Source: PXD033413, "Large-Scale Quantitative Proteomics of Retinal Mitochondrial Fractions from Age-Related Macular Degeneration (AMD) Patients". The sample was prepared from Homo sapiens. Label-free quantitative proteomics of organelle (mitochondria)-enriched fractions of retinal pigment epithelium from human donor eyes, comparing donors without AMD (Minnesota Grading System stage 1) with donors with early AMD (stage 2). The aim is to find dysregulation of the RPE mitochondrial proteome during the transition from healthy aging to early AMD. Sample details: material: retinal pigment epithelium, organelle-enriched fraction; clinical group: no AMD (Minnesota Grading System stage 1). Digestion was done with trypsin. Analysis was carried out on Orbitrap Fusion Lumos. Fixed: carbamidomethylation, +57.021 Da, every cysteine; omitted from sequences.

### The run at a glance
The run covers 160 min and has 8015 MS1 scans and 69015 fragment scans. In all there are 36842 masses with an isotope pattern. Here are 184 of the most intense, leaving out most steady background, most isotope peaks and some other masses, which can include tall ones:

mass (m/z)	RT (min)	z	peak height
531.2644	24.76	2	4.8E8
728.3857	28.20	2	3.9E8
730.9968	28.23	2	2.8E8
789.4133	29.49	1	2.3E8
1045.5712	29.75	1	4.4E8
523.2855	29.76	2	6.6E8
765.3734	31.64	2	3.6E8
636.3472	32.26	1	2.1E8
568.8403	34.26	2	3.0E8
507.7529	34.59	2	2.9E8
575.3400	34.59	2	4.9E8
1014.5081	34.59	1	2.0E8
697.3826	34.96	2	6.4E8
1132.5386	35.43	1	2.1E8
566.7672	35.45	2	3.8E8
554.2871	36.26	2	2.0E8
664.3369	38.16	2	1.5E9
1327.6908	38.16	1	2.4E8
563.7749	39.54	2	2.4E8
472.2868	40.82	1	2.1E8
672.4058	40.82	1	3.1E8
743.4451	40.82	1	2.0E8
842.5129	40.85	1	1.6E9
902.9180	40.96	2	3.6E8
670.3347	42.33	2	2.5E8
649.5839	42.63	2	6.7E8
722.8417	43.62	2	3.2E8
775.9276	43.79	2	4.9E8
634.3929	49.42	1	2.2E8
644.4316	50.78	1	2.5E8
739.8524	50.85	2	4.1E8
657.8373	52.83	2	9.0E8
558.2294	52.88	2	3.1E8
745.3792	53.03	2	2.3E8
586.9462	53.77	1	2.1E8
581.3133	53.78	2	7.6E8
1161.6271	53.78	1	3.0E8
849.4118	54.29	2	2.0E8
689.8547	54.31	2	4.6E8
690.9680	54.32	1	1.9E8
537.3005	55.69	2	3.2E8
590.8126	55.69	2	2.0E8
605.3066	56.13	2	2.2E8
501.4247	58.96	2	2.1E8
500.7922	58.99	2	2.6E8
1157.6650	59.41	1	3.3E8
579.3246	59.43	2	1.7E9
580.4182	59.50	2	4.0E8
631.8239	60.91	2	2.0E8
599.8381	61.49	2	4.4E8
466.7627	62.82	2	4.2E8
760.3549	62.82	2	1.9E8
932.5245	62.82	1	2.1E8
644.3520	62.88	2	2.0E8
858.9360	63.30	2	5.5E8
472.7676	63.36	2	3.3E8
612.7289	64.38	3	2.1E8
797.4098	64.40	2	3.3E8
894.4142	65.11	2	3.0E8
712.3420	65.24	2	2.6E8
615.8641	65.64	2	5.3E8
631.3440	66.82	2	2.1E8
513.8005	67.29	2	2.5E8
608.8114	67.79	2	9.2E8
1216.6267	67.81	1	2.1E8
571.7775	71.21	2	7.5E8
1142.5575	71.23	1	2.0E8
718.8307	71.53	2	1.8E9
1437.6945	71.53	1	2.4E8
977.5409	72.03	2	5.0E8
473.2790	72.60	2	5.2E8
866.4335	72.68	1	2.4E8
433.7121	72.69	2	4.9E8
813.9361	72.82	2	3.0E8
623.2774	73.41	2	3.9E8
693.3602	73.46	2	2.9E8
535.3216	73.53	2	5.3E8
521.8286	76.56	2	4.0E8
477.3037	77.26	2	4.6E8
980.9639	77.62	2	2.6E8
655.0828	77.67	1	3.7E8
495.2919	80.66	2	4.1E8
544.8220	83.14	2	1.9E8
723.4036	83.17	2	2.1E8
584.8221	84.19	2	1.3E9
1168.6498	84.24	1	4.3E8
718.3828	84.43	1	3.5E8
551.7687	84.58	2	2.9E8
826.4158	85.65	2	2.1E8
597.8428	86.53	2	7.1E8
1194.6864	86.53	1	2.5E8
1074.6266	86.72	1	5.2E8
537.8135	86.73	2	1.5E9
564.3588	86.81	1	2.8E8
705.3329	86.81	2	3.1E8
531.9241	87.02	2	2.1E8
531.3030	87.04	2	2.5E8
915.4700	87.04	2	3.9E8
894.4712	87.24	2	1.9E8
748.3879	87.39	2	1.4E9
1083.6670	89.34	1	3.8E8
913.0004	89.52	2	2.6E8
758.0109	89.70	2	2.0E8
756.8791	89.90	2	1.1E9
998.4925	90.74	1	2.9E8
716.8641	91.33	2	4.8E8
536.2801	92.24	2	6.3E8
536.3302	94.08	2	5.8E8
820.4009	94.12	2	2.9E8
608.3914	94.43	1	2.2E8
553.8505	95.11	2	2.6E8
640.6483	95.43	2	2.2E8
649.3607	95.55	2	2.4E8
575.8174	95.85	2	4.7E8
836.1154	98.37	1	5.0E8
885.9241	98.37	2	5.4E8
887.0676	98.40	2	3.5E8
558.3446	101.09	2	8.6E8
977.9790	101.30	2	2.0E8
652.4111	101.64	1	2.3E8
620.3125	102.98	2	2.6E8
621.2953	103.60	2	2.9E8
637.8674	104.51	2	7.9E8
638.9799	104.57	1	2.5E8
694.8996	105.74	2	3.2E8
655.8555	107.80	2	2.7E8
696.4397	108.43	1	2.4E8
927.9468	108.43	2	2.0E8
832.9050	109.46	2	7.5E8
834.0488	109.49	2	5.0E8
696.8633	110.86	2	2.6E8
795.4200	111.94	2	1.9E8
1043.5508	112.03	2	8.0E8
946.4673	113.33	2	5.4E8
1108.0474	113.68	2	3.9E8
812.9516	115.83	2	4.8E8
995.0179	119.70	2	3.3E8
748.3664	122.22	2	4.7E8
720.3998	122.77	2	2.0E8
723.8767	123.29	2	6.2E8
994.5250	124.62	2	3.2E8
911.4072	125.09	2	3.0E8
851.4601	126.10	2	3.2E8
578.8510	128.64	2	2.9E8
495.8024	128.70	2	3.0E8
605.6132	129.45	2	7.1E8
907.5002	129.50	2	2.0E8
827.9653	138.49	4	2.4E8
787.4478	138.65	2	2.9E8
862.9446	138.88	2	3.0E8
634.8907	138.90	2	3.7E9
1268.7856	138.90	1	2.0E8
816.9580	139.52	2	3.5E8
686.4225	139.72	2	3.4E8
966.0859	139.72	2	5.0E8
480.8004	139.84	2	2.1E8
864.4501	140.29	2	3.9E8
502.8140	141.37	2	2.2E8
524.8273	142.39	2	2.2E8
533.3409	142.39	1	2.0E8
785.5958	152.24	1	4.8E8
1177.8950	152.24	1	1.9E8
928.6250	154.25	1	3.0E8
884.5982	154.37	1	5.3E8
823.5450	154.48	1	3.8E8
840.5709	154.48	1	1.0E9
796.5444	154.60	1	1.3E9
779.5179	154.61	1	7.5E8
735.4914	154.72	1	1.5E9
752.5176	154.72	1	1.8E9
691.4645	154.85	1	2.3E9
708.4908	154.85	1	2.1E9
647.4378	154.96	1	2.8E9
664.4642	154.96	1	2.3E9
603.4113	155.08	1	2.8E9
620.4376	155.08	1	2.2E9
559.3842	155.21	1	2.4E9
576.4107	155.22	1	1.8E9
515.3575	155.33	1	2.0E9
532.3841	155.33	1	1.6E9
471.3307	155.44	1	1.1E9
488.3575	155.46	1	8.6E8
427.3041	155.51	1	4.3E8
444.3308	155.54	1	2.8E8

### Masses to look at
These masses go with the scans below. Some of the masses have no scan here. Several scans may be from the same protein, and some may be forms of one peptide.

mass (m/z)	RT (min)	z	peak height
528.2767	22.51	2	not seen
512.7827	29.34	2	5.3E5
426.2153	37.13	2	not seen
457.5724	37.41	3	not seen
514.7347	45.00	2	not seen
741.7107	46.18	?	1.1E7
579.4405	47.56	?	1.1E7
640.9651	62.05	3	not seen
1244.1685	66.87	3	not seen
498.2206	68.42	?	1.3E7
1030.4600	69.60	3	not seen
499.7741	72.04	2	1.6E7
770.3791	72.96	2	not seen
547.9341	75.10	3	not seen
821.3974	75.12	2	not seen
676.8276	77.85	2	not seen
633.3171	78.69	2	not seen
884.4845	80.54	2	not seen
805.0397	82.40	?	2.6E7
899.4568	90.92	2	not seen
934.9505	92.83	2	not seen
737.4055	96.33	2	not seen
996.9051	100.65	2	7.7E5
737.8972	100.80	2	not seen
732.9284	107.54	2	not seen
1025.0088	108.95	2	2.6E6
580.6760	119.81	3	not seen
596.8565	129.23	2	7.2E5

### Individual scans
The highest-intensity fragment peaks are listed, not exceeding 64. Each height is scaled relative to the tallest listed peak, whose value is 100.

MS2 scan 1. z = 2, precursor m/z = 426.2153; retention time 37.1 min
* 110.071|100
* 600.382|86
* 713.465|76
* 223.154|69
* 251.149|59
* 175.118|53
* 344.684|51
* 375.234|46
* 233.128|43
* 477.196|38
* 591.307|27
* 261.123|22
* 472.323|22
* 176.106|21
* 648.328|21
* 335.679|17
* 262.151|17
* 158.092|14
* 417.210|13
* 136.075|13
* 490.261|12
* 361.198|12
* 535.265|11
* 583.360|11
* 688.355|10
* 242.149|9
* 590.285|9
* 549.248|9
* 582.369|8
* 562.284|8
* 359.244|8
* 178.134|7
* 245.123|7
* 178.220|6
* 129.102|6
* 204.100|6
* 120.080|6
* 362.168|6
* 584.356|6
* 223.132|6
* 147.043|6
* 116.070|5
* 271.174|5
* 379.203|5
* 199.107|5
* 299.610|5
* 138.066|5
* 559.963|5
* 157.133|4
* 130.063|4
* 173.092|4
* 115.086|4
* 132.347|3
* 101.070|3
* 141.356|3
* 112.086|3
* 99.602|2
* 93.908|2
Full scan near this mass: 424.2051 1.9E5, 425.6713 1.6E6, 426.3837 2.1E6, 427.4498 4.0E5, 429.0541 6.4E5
Candidate: YPESLSR
Estimated confidence: near certain
Alternatives: -
Peak identities: {"y1 +R": 175.118, "y2 +S": 262.151, "y3 +L": 375.234, "y5 +ES": 591.307, "y6 +P": 688.355, "y6++": 344.684, "b2 +YP": 261.123, "b4 +ES": 477.196, "b5 +L": 590.285, "y1-NH3": 158.092, "y2-NH3": 245.123, "y6-H2O++": 335.679, "a2": 233.128, "a3": 362.168, "a5": 562.284, "precursor-H2O++": 417.210, "immonium R-NH3": 112.086, "immonium Y": 136.075}

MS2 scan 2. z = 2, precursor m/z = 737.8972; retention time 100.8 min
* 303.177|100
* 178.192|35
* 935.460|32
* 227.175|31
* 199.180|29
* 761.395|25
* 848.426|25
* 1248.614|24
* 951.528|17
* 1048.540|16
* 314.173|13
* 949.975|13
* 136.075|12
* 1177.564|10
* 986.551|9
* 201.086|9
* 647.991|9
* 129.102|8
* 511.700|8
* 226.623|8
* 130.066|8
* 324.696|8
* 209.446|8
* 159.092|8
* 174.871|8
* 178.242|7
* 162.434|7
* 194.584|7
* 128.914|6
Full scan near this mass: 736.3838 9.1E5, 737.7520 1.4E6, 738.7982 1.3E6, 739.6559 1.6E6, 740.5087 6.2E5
Candidate: LLAELSSPFVN[Deamidated]QR
Estimated confidence: near certain
Alternatives: -
Peak identities: {"y2 +QR": 303.177, "y6": 761.395, "y7 +S": 848.426, "y8 +S": 935.460, "y9 +L": 1048.540, "y10 +E": 1177.564, "y11 +A": 1248.614, "b2 +LL": 227.175, "a2": 199.180, "int AE": 201.086, "int LAE": 314.173}

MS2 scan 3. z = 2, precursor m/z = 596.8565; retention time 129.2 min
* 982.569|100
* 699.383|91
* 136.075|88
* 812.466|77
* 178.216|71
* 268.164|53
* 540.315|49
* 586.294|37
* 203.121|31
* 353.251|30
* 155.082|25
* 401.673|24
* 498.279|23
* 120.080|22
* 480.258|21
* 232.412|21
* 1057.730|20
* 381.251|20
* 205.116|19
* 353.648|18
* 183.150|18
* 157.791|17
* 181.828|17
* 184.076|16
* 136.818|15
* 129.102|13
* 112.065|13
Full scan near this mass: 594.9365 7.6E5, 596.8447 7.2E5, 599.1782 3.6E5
Candidate: LPGLILYTFR
Estimated confidence: near certain
Alternatives: -
Peak identities: {"y4": 586.294, "y5 +L": 699.383, "y6 +I": 812.466, "y8 +GL": 982.569, "y9++ +P": 540.315, "b3 +LPG": 268.164, "b4 +L": 381.251, "a2": 183.150, "a4": 353.251, "int PG": 155.082, "immonium F": 120.080, "immonium Y": 136.075}

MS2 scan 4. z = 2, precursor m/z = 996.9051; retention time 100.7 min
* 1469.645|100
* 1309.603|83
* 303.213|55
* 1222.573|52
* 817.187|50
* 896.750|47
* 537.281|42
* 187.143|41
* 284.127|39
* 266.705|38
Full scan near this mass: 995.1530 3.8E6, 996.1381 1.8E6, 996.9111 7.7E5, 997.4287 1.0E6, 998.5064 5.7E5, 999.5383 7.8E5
Candidate: TCDFCSDAEELQSAFGR
Estimated confidence: very likely
Alternatives: -
Peak identities: {"y5": 537.281, "y11": 1222.573, "y12 +S": 1309.603, "y13 +C": 1469.645}

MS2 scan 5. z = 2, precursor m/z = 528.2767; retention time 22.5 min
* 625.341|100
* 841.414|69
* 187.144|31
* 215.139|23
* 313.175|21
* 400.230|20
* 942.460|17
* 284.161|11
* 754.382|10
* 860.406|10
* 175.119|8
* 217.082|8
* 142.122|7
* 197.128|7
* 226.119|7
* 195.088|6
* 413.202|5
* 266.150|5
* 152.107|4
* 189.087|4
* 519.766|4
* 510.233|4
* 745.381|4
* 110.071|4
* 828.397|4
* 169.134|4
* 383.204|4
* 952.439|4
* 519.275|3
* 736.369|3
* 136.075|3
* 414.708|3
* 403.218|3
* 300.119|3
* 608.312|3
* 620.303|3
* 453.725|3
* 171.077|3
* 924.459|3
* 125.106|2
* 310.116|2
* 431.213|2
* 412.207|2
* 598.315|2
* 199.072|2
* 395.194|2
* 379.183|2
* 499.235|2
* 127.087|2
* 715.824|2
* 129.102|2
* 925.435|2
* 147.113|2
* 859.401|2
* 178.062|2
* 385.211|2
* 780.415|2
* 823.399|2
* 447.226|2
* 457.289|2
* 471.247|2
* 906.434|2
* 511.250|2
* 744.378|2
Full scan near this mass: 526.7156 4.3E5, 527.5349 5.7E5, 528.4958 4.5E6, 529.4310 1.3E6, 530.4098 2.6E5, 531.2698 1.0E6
Candidate: LTSEPQPQR
Estimated confidence: near certain
Alternatives: -
Peak identities: {"y1 +R": 175.119, "y3 +PQ": 400.230, "y5 +PQ": 625.341, "y5++": 313.175, "y6 +E": 754.382, "y7 +S": 841.414, "y8 +T": 942.460, "b2 +LT": 215.139, "b4 +SE": 431.213, "y3-NH3": 383.204, "y5-NH3": 608.312, "y6-H2O": 736.369, "y7-H2O": 823.399, "y7-H2O++": 412.207, "y8-H2O": 924.459, "y8-NH3": 925.435, "b2-H2O": 197.128, "b3-H2O": 284.161, "b4-H2O": 413.202, "a2": 187.144, "a4": 403.218, "precursor-H2O++": 519.275, "precursor-NH3++": 519.766, "int TS-H2O": 171.077, "int TS": 189.087, "int SE-H2O": 199.072, "int SE": 217.082, "int PQ": 226.119}

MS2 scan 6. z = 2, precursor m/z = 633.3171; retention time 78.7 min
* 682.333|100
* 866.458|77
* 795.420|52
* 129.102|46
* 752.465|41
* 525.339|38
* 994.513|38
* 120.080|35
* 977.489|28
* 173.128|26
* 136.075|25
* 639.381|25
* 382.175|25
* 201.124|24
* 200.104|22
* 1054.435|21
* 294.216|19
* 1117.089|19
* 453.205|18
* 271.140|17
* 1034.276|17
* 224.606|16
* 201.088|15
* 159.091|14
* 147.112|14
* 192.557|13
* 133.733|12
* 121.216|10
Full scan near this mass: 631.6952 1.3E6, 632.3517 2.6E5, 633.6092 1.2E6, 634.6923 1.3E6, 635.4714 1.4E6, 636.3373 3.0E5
Candidate: EAAQAIFASMAR
Estimated confidence: very likely
Alternatives: -
Peak identities: {"y6": 682.333, "y7 +I": 795.420, "y8 +A": 866.458, "y9 +Q": 994.513, "b2 +EA": 201.088, "y9-NH3": 977.489, "b4-H2O": 382.175, "b5-H2O": 453.205, "int AQ": 200.104, "int AAQ": 271.140, "immonium F": 120.080}

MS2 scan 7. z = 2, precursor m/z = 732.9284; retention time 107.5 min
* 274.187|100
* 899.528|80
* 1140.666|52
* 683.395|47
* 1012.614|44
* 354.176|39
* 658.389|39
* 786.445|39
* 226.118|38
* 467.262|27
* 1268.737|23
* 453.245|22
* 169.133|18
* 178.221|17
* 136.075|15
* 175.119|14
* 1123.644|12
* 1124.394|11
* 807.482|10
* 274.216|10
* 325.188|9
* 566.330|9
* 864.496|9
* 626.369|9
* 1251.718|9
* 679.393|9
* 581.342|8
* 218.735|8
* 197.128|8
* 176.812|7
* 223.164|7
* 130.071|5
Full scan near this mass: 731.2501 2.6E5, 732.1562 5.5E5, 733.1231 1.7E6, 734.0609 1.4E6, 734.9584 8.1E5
Candidate: VPQQILQGLVDVR
Estimated confidence: near certain
Alternatives: -
Peak identities: {"y1 +R": 175.119, "y2 +V": 274.187, "y6": 658.389, "y7 +Q": 786.445, "y8 +L": 899.528, "y9 +I": 1012.614, "y10 +Q": 1140.666, "y11 +Q": 1268.737, "y12++ +P": 683.395, "b2 +VP": 197.128, "b3 +Q": 325.188, "b4 +Q": 453.245, "b5 +I": 566.330, "b7 +LQ": 807.482, "b8 +G": 864.496, "y10-NH3": 1123.644, "y11-NH3": 1251.718, "a2": 169.133, "int PQ": 226.118, "int PQQ": 354.176, "int PQQI": 467.262}

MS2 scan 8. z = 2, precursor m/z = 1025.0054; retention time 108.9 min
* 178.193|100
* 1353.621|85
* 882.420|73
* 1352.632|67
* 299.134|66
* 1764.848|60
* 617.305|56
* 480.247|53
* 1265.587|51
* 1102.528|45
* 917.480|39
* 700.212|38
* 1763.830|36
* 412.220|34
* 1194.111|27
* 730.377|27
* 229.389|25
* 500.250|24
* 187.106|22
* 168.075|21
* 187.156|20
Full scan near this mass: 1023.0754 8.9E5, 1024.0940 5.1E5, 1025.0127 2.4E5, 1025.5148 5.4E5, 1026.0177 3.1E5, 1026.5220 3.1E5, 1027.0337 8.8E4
Candidate: VSVPSNLSYGEWLHGFEK
Estimated confidence: very likely
Alternatives: -
Peak identities: {"y4": 480.247, "y5 +H": 617.305, "y6 +L": 730.377, "y9 +GEW": 1102.528, "y10 +Y": 1265.587, "y11 +S": 1352.632, "y15": 1763.830, "y15++": 882.420, "b2 +VS": 187.106, "int PSN": 299.134, "int PSNL": 412.220, "y15 isotope": 1764.848}

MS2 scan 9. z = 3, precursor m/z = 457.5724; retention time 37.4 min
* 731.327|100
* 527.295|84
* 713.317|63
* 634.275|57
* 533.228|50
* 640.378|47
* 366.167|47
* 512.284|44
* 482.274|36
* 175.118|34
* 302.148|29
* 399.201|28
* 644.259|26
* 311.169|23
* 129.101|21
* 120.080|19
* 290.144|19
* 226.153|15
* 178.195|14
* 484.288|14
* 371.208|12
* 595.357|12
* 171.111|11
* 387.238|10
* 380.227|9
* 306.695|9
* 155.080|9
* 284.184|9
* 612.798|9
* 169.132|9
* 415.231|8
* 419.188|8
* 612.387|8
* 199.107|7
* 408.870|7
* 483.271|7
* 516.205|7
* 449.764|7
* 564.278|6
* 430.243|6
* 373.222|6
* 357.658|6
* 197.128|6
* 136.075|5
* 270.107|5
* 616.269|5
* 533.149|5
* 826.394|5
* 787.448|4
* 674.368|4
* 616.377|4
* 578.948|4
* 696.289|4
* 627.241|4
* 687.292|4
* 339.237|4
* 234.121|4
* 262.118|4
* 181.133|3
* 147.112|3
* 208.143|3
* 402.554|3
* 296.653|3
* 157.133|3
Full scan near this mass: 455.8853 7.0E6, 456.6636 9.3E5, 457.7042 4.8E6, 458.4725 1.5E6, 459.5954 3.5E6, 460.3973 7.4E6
Candidate: KPPGFLPTNEDR
Estimated confidence: near certain
Alternatives: -
Peak identities: {"y1 +R": 175.118, "y2 +D": 290.144, "y3 +E": 419.188, "y4 +N": 533.228, "y5 +T": 634.275, "y6 +P": 731.327, "y6++": 366.167, "b2 +KP": 226.153, "b4 +PG": 380.227, "b5 +F": 527.295, "b6 +L": 640.378, "y4-NH3": 516.205, "y5-H2O": 616.269, "y6-H2O": 713.317, "y6-NH3++": 357.658, "y7-H2O": 826.394, "y10-H2O++": 564.278, "y11-H2O++": 612.798, "b2-H2O": 208.143, "a6": 612.387, "int PG": 155.080, "int PT-CO": 171.111, "int PT": 199.107, "int PGF": 302.148, "int PPGF": 399.201, "int PGFL": 415.231, "int PPGFL": 512.284, "immonium F": 120.080}

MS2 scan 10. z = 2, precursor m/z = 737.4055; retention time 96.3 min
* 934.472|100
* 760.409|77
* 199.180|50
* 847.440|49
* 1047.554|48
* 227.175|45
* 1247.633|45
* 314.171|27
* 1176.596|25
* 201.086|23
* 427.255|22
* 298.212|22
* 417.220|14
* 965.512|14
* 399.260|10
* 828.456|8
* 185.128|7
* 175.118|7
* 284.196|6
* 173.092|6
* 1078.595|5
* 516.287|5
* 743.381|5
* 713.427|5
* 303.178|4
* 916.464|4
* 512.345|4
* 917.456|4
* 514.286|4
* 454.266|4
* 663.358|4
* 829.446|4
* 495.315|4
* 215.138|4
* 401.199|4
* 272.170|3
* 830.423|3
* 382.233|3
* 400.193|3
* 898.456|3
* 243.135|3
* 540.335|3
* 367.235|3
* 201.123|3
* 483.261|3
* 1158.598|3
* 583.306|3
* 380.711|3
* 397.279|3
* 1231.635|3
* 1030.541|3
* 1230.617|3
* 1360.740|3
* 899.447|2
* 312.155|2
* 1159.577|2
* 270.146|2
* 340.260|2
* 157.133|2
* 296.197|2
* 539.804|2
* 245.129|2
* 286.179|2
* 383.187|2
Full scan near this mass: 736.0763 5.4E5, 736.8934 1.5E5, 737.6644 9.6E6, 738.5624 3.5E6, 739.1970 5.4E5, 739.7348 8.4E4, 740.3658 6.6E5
Compared with scan 2, the neutral mass is about 0.98 Da lighter. Recurring here: that scan's b2 and y2. Shifted by that mass: scan 2's y6 to 760.409, y7 to 847.440, y8 to 934.472, y9 to 1047.554, y10 to 1176.596.
Candidate: LLAELSSPFVNQR
Estimated confidence: near certain
Alternatives: -
Peak identities: {"y1 +R": 175.118, "y2 +Q": 303.178, "y3 +N": 417.220, "y4 +V": 516.287, "y5 +F": 663.358, "y6 +P": 760.409, "y6++": 380.711, "y7 +S": 847.440, "y8 +S": 934.472, "y9 +L": 1047.554, "y10 +E": 1176.596, "y11 +A": 1247.633, "b2 +LL": 227.175, "b3 +A": 298.212, "b4 +E": 427.255, "b5 +L": 540.335, "y3-NH3": 400.193, "y6-NH3": 743.381, "y7-NH3": 830.423, "y8-H2O": 916.464, "y9-NH3": 1030.541, "y10-H2O": 1158.598, "y10-NH3": 1159.577, "y11-NH3": 1230.617, "a2": 199.180, "a4": 399.260, "a5": 512.345, "int LA-CO": 157.133, "int AE-CO": 173.092, "int LA": 185.128, "int AE": 201.086, "int LS": 201.123, "int EL-CO": 215.138, "int EL": 243.135, "int PF": 245.129, "int LAE": 314.171}

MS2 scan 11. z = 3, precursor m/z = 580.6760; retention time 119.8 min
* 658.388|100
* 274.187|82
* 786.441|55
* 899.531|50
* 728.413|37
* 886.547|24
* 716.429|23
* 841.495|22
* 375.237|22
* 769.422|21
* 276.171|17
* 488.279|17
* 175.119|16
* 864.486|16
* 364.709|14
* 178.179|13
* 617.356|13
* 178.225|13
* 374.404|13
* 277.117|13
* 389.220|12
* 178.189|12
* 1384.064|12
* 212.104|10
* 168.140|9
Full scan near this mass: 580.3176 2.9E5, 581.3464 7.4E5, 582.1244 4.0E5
Against scan 7, the neutral mass is about 275.16 Da heavier. The peaks in common include that scan's y1, y2, y6, y7 and y8. Shifted by that mass: scan 7's b4 to 728.413 (b6 here), b5 to 841.495 (b7 here).
Candidate: FKVPQQILQGLVDVR
Estimated confidence: near certain
Alternatives: -
Peak identities: {"y1 +R": 175.119, "y2 +V": 274.187, "y3 +D": 389.220, "y4 +V": 488.279, "y6 +GL": 658.388, "y7 +Q": 786.441, "y8 +L": 899.531, "b2 +FK": 276.171, "b3 +V": 375.237, "b6 +PQQ": 728.413, "b6++": 364.709, "b7 +I": 841.495, "y7-NH3": 769.422}

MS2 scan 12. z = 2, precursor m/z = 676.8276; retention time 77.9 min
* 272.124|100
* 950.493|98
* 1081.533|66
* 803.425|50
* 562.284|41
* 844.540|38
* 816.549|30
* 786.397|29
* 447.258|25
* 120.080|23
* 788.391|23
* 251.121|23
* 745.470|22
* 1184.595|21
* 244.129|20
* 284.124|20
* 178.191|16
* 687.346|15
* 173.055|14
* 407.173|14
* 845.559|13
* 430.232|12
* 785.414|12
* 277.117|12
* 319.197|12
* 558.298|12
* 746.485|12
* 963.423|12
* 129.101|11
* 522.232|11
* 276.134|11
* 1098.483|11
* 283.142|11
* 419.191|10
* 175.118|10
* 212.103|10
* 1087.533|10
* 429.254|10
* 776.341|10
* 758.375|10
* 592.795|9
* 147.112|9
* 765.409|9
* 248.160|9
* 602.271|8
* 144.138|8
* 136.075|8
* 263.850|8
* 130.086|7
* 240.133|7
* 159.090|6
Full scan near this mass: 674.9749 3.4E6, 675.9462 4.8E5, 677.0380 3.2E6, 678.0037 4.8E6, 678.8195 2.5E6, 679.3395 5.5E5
Candidate: DGVMFQIDQATK
Estimated confidence: near certain
Alternatives: -
Peak identities: {"y1 +K": 147.112, "y2 +T": 248.160, "y3 +A": 319.197, "y4 +Q": 447.258, "y5 +D": 562.284, "y7 +QI": 803.425, "y8 +F": 950.493, "y9 +M": 1081.533, "b2 +DG": 173.055, "b3 +V": 272.124, "y1-H2O": 129.101, "y1-NH3": 130.086, "y4-NH3": 430.232, "y7-H2O": 785.414, "y7-NH3": 786.397, "a3": 244.129, "int FQ": 276.134, "int MFQ": 407.173, "immonium F": 120.080}

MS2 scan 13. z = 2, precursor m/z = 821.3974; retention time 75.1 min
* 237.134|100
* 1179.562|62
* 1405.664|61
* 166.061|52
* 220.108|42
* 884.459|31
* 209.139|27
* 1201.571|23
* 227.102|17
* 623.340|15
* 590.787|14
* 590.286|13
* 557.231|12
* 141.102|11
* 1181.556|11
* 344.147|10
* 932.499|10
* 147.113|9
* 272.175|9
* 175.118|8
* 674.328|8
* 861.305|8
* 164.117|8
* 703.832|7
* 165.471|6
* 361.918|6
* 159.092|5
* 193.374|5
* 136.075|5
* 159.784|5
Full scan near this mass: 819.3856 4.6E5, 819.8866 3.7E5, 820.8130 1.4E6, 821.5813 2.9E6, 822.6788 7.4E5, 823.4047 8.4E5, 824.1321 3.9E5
Candidate: VHPEPGTWDSFLEK
Estimated confidence: very likely
Alternatives: -
Peak identities: {"y1 +K": 147.113, "y5": 623.340, "y10": 1179.562, "y10++": 590.286, "y12 +PE": 1405.664, "b2 +VH": 237.134, "a2": 209.139, "int PE": 227.102, "int PGTWD": 557.231, "immonium W": 159.092, "y10++ isotope": 590.787}

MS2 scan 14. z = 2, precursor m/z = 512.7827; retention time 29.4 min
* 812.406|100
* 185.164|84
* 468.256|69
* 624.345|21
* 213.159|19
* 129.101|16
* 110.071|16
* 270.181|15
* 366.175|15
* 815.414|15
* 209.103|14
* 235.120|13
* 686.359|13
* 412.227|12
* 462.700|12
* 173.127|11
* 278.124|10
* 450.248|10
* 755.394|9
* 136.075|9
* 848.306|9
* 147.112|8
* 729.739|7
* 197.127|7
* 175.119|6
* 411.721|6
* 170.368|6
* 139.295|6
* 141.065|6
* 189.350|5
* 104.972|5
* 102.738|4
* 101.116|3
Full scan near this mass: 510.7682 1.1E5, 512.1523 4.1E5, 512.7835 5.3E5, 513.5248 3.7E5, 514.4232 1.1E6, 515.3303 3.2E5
Candidate: VIGMGVPHSK
Estimated confidence: near certain
Alternatives: -
Peak identities: {"y1 +K": 147.112, "y4 +PHS": 468.256, "y6 +GV": 624.345, "y8 +GM": 812.406, "b2 +VI": 213.159, "b3 +G": 270.181, "y1-H2O": 129.101, "y4-H2O": 450.248, "a2": 185.164, "int VP": 197.127, "int PH": 235.120, "immonium H": 110.071}

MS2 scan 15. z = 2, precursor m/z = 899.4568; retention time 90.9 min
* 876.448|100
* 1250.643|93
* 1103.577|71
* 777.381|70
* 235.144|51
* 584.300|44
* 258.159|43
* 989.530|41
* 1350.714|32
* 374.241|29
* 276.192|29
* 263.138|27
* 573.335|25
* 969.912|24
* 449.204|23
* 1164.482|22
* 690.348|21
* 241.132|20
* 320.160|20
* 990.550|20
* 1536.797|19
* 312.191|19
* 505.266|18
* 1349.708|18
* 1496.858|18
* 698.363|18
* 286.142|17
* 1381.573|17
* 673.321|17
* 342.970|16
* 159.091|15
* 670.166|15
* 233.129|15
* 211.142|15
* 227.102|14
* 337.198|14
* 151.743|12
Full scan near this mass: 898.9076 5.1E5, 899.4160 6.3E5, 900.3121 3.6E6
Candidate: YVGEVFNIVSQQSTAR
Estimated confidence: near certain
Alternatives: -
Peak identities: {"y6": 690.348, "y7 +S": 777.381, "y8 +V": 876.448, "y9 +I": 989.530, "y10 +N": 1103.577, "y11 +F": 1250.643, "y12 +V": 1349.708, "b2 +YV": 263.138, "b3 +G": 320.160, "b4 +E": 449.204, "y6-NH3": 673.321, "a2": 235.144}

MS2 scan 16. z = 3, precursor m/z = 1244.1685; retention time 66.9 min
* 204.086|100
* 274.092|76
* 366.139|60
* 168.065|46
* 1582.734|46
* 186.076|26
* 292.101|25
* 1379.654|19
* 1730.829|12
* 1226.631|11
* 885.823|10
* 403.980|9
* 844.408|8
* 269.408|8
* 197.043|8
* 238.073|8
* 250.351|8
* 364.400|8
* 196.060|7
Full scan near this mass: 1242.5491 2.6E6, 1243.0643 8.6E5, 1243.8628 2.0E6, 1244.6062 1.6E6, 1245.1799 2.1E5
Candidate: no confident match

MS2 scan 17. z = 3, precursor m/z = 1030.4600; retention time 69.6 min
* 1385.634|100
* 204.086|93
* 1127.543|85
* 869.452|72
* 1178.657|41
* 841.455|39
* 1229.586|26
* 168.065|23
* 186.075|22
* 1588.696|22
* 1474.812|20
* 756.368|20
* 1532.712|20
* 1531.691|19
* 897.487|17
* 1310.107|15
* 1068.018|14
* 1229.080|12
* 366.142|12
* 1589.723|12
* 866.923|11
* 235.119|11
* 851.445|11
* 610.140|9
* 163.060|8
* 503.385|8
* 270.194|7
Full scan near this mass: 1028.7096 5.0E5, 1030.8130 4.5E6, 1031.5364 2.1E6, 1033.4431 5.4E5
Candidate: no confident match

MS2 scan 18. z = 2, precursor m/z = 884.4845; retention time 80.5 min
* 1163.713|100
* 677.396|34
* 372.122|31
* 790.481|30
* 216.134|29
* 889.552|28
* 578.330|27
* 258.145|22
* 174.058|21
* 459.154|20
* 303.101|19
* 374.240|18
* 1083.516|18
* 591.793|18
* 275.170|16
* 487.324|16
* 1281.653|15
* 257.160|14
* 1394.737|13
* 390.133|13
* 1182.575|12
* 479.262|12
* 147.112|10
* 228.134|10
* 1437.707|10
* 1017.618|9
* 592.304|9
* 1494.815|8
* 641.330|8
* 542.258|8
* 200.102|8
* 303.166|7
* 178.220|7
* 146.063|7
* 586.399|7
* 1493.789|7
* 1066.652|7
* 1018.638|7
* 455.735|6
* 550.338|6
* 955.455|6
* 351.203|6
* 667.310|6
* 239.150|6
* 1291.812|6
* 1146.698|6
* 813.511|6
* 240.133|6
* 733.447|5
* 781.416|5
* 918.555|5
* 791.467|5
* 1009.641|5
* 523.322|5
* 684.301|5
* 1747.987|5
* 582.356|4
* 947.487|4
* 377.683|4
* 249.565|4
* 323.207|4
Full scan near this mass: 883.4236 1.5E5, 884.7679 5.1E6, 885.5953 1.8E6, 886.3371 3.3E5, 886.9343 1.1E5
Candidate: none found

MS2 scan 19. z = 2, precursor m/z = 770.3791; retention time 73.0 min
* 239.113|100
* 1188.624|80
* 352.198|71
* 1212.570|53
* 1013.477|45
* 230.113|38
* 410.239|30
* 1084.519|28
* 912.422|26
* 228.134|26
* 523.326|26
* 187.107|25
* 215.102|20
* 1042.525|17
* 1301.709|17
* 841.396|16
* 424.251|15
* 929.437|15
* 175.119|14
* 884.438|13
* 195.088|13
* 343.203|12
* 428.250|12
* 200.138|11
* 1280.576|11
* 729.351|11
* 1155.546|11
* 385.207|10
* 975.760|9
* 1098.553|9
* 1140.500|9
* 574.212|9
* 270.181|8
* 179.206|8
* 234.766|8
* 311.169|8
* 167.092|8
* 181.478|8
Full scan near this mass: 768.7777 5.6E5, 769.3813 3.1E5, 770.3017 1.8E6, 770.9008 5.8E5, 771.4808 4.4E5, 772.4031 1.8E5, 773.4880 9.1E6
Candidate: DVIGAATANQNYFR
Estimated confidence: near certain
Alternatives: -
Peak identities: {"y1 +R": 175.119, "y6": 841.396, "y7 +A": 912.422, "y8 +T": 1013.477, "y9 +A": 1084.519, "y10 +A": 1155.546, "y11 +G": 1212.570, "b2 +DV": 215.102, "b4 +IG": 385.207, "a2": 187.107, "int VIG": 270.181}

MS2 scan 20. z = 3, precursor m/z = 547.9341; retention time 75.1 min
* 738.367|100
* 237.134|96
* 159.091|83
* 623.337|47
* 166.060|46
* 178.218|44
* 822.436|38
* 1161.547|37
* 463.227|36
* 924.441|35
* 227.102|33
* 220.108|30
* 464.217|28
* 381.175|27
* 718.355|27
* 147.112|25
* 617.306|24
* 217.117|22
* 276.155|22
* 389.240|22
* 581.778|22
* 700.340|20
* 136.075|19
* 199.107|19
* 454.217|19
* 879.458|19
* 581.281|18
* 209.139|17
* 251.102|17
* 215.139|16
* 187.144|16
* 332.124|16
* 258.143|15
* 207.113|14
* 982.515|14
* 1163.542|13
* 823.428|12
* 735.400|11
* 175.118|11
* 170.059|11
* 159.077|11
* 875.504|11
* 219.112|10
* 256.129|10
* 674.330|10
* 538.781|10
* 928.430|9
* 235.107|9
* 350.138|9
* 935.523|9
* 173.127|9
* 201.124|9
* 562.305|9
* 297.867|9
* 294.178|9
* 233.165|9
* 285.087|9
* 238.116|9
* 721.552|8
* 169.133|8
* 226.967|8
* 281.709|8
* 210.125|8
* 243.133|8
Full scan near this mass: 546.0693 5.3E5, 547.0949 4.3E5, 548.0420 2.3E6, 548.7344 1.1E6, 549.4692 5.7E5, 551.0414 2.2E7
Same neutral mass as scan 13, at another charge and at about the same time. Recurring here: that scan's b2, y1 and y5.
Candidate: VHPEPGTWDSFLEK
Estimated confidence: near certain
Alternatives: -
Peak identities: {"y1 +K": 147.112, "y2 +E": 276.155, "y3 +L": 389.240, "y5 +SF": 623.337, "y6 +D": 738.367, "y7 +W": 924.441, "b2 +VH": 237.134, "b4 +PE": 463.227, "b6 +PG": 617.306, "b7 +T": 718.355, "y2-H2O": 258.143, "y7-NH3++": 454.217, "y10-H2O": 1161.547, "y10-H2O++": 581.281, "y10-NH3++": 581.778, "b7-H2O": 700.340, "a2": 209.139, "int GT": 159.077, "int PE-CO": 199.107, "int SF-CO": 207.113, "int LE-CO": 215.139, "int PE": 227.102, "int SF": 235.107, "int LE": 243.133, "int PGT": 256.129, "int PEPG": 381.175, "immonium W": 159.091}

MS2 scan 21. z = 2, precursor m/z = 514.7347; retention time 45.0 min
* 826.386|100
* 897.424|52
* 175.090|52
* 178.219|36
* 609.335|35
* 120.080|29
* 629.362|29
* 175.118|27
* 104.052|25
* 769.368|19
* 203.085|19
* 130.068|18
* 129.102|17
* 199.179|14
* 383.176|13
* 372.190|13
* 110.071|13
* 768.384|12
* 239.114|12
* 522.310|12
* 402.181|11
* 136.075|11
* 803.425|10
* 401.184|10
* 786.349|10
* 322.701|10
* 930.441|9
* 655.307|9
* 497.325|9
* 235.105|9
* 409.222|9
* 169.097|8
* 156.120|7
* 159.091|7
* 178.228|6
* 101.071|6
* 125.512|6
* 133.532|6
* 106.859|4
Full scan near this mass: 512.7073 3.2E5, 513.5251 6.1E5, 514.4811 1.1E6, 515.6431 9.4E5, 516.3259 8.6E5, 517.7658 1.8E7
Candidate: MAGCSLSFR
Estimated confidence: near certain
Alternatives: -
Peak identities: {"y1 +R": 175.118, "y3 +SF": 409.222, "y4 +L": 522.310, "y5 +S": 609.335, "y6 +C": 769.368, "y7 +G": 826.386, "y8 +A": 897.424, "b2 +MA": 203.085, "a2": 175.090, "immonium M": 104.052, "immonium F": 120.080}

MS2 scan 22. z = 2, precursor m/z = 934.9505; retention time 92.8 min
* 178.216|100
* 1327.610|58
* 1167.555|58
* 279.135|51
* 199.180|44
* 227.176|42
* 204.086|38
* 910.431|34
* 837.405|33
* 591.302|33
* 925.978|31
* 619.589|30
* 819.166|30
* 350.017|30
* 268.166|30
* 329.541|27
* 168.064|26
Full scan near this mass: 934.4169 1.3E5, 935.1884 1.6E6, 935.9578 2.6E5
Candidate: LLSDLCGTVMSTTDVEK
Estimated confidence: very likely
Alternatives: -
Peak identities: {"y5": 591.302, "y8 +MST": 910.431, "y11 +GTV": 1167.555, "y12 +C": 1327.610, "b2 +LL": 227.176, "a2": 199.180}

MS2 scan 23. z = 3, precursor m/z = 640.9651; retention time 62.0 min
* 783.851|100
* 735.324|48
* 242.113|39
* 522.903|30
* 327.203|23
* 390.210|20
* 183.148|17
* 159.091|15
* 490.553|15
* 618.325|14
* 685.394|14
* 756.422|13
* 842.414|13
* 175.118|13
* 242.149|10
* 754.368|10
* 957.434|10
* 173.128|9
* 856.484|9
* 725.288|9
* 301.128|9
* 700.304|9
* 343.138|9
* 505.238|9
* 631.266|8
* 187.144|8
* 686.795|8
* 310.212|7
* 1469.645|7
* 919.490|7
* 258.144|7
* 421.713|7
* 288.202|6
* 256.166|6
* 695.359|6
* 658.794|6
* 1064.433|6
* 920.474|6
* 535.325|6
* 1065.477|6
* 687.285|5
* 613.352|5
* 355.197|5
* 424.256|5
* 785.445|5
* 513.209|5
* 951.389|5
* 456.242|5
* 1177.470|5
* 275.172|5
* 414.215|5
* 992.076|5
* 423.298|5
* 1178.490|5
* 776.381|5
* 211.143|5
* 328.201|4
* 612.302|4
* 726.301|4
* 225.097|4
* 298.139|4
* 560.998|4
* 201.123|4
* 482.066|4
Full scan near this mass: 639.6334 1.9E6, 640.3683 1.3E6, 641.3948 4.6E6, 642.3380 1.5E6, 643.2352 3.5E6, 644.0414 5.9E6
Candidate: SGPLPPGGWDDSHLDSAGR
Estimated confidence: near certain
Alternatives: -
Peak identities: {"y1 +R": 175.118, "y4 +SAG": 390.210, "y5 +D": 505.238, "y6 +L": 618.325, "y8 +SH": 842.414, "y8++": 421.713, "y9 +D": 957.434, "y13++": 686.795, "y14 +P": 1469.645, "y14++": 735.324, "y15++ +P": 783.851, "b3 +SGP": 242.113, "b4 +L": 355.197, "a4": 327.203, "int PL-CO": 183.148, "int PL": 211.143, "int SH": 225.097, "int GGW": 301.128, "int PGGWD": 513.209, "immonium W": 159.091}

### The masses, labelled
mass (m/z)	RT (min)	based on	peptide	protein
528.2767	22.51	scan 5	LTSEPQPQR	RAB14
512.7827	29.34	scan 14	VIGMGVPHSK	SLC25A46
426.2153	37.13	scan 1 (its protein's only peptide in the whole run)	YPESLSR	ARID5B (rests on one peptide)
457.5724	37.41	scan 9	KPPGFLPTNEDR	SLC5A5
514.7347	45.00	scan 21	MAGCSLSFR	SULT1A1 (or a close relative)
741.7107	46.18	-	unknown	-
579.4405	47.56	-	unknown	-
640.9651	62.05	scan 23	SGPLPPGGWDDSHLDSAGR	SLC33A1
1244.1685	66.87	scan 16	unknown	-
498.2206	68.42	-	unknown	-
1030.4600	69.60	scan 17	unknown	-
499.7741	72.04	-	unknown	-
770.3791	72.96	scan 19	DVIGAATANQNYFR	CNGB3
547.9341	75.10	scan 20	VHPEPGTWDSFLEK	SULT1A1
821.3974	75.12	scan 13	VHPEPGTWDSFLEK	SULT1A1
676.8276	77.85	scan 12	DGVMFQIDQATK	EPDR1
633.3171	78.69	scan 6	EAAQAIFASMAR	VANGL2
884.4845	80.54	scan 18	unknown	-
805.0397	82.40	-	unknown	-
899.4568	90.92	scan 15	YVGEVFNIVSQQSTAR	DMXL1
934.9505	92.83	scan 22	LLSDLCGTVMSTTDVEK	PDCD4
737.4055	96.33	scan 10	LLAELSSPFVNQR	TLCD4
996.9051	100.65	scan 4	TCDFCSDAEELQSAFGR	DMXL1
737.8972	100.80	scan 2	LLAELSSPFVN[Deamidated]QR	TLCD4
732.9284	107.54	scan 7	VPQQILQGLVDVR	ABHD6
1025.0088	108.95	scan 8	VSVPSNLSYGEWLHGFEK	KTN1
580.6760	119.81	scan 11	FKVPQQILQGLVDVR	ABHD6
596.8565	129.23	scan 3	LPGLILYTFR	TMEM63A

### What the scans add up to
- Scans 4 and 15: 2 peptides of DmX-like protein 1 (DMXL1, Q9Y485). These scans cover residues 794-809 and 2073-2089 of its 3027 residues.
- Scans 7 and 11: 2 peptides of Monoacylglycerol lipase ABHD6 (ABHD6, Q9BV23). These scans cover residues 222-236 of its 337 residues.
- Scans 13, 20 and 21: 2 peptides of Sulfotransferase 1A1 (SULT1A1, P50225). These scans cover residues 148-161 and 284-292 of its 295 residues. 1 of the peptides could also come from a close relative.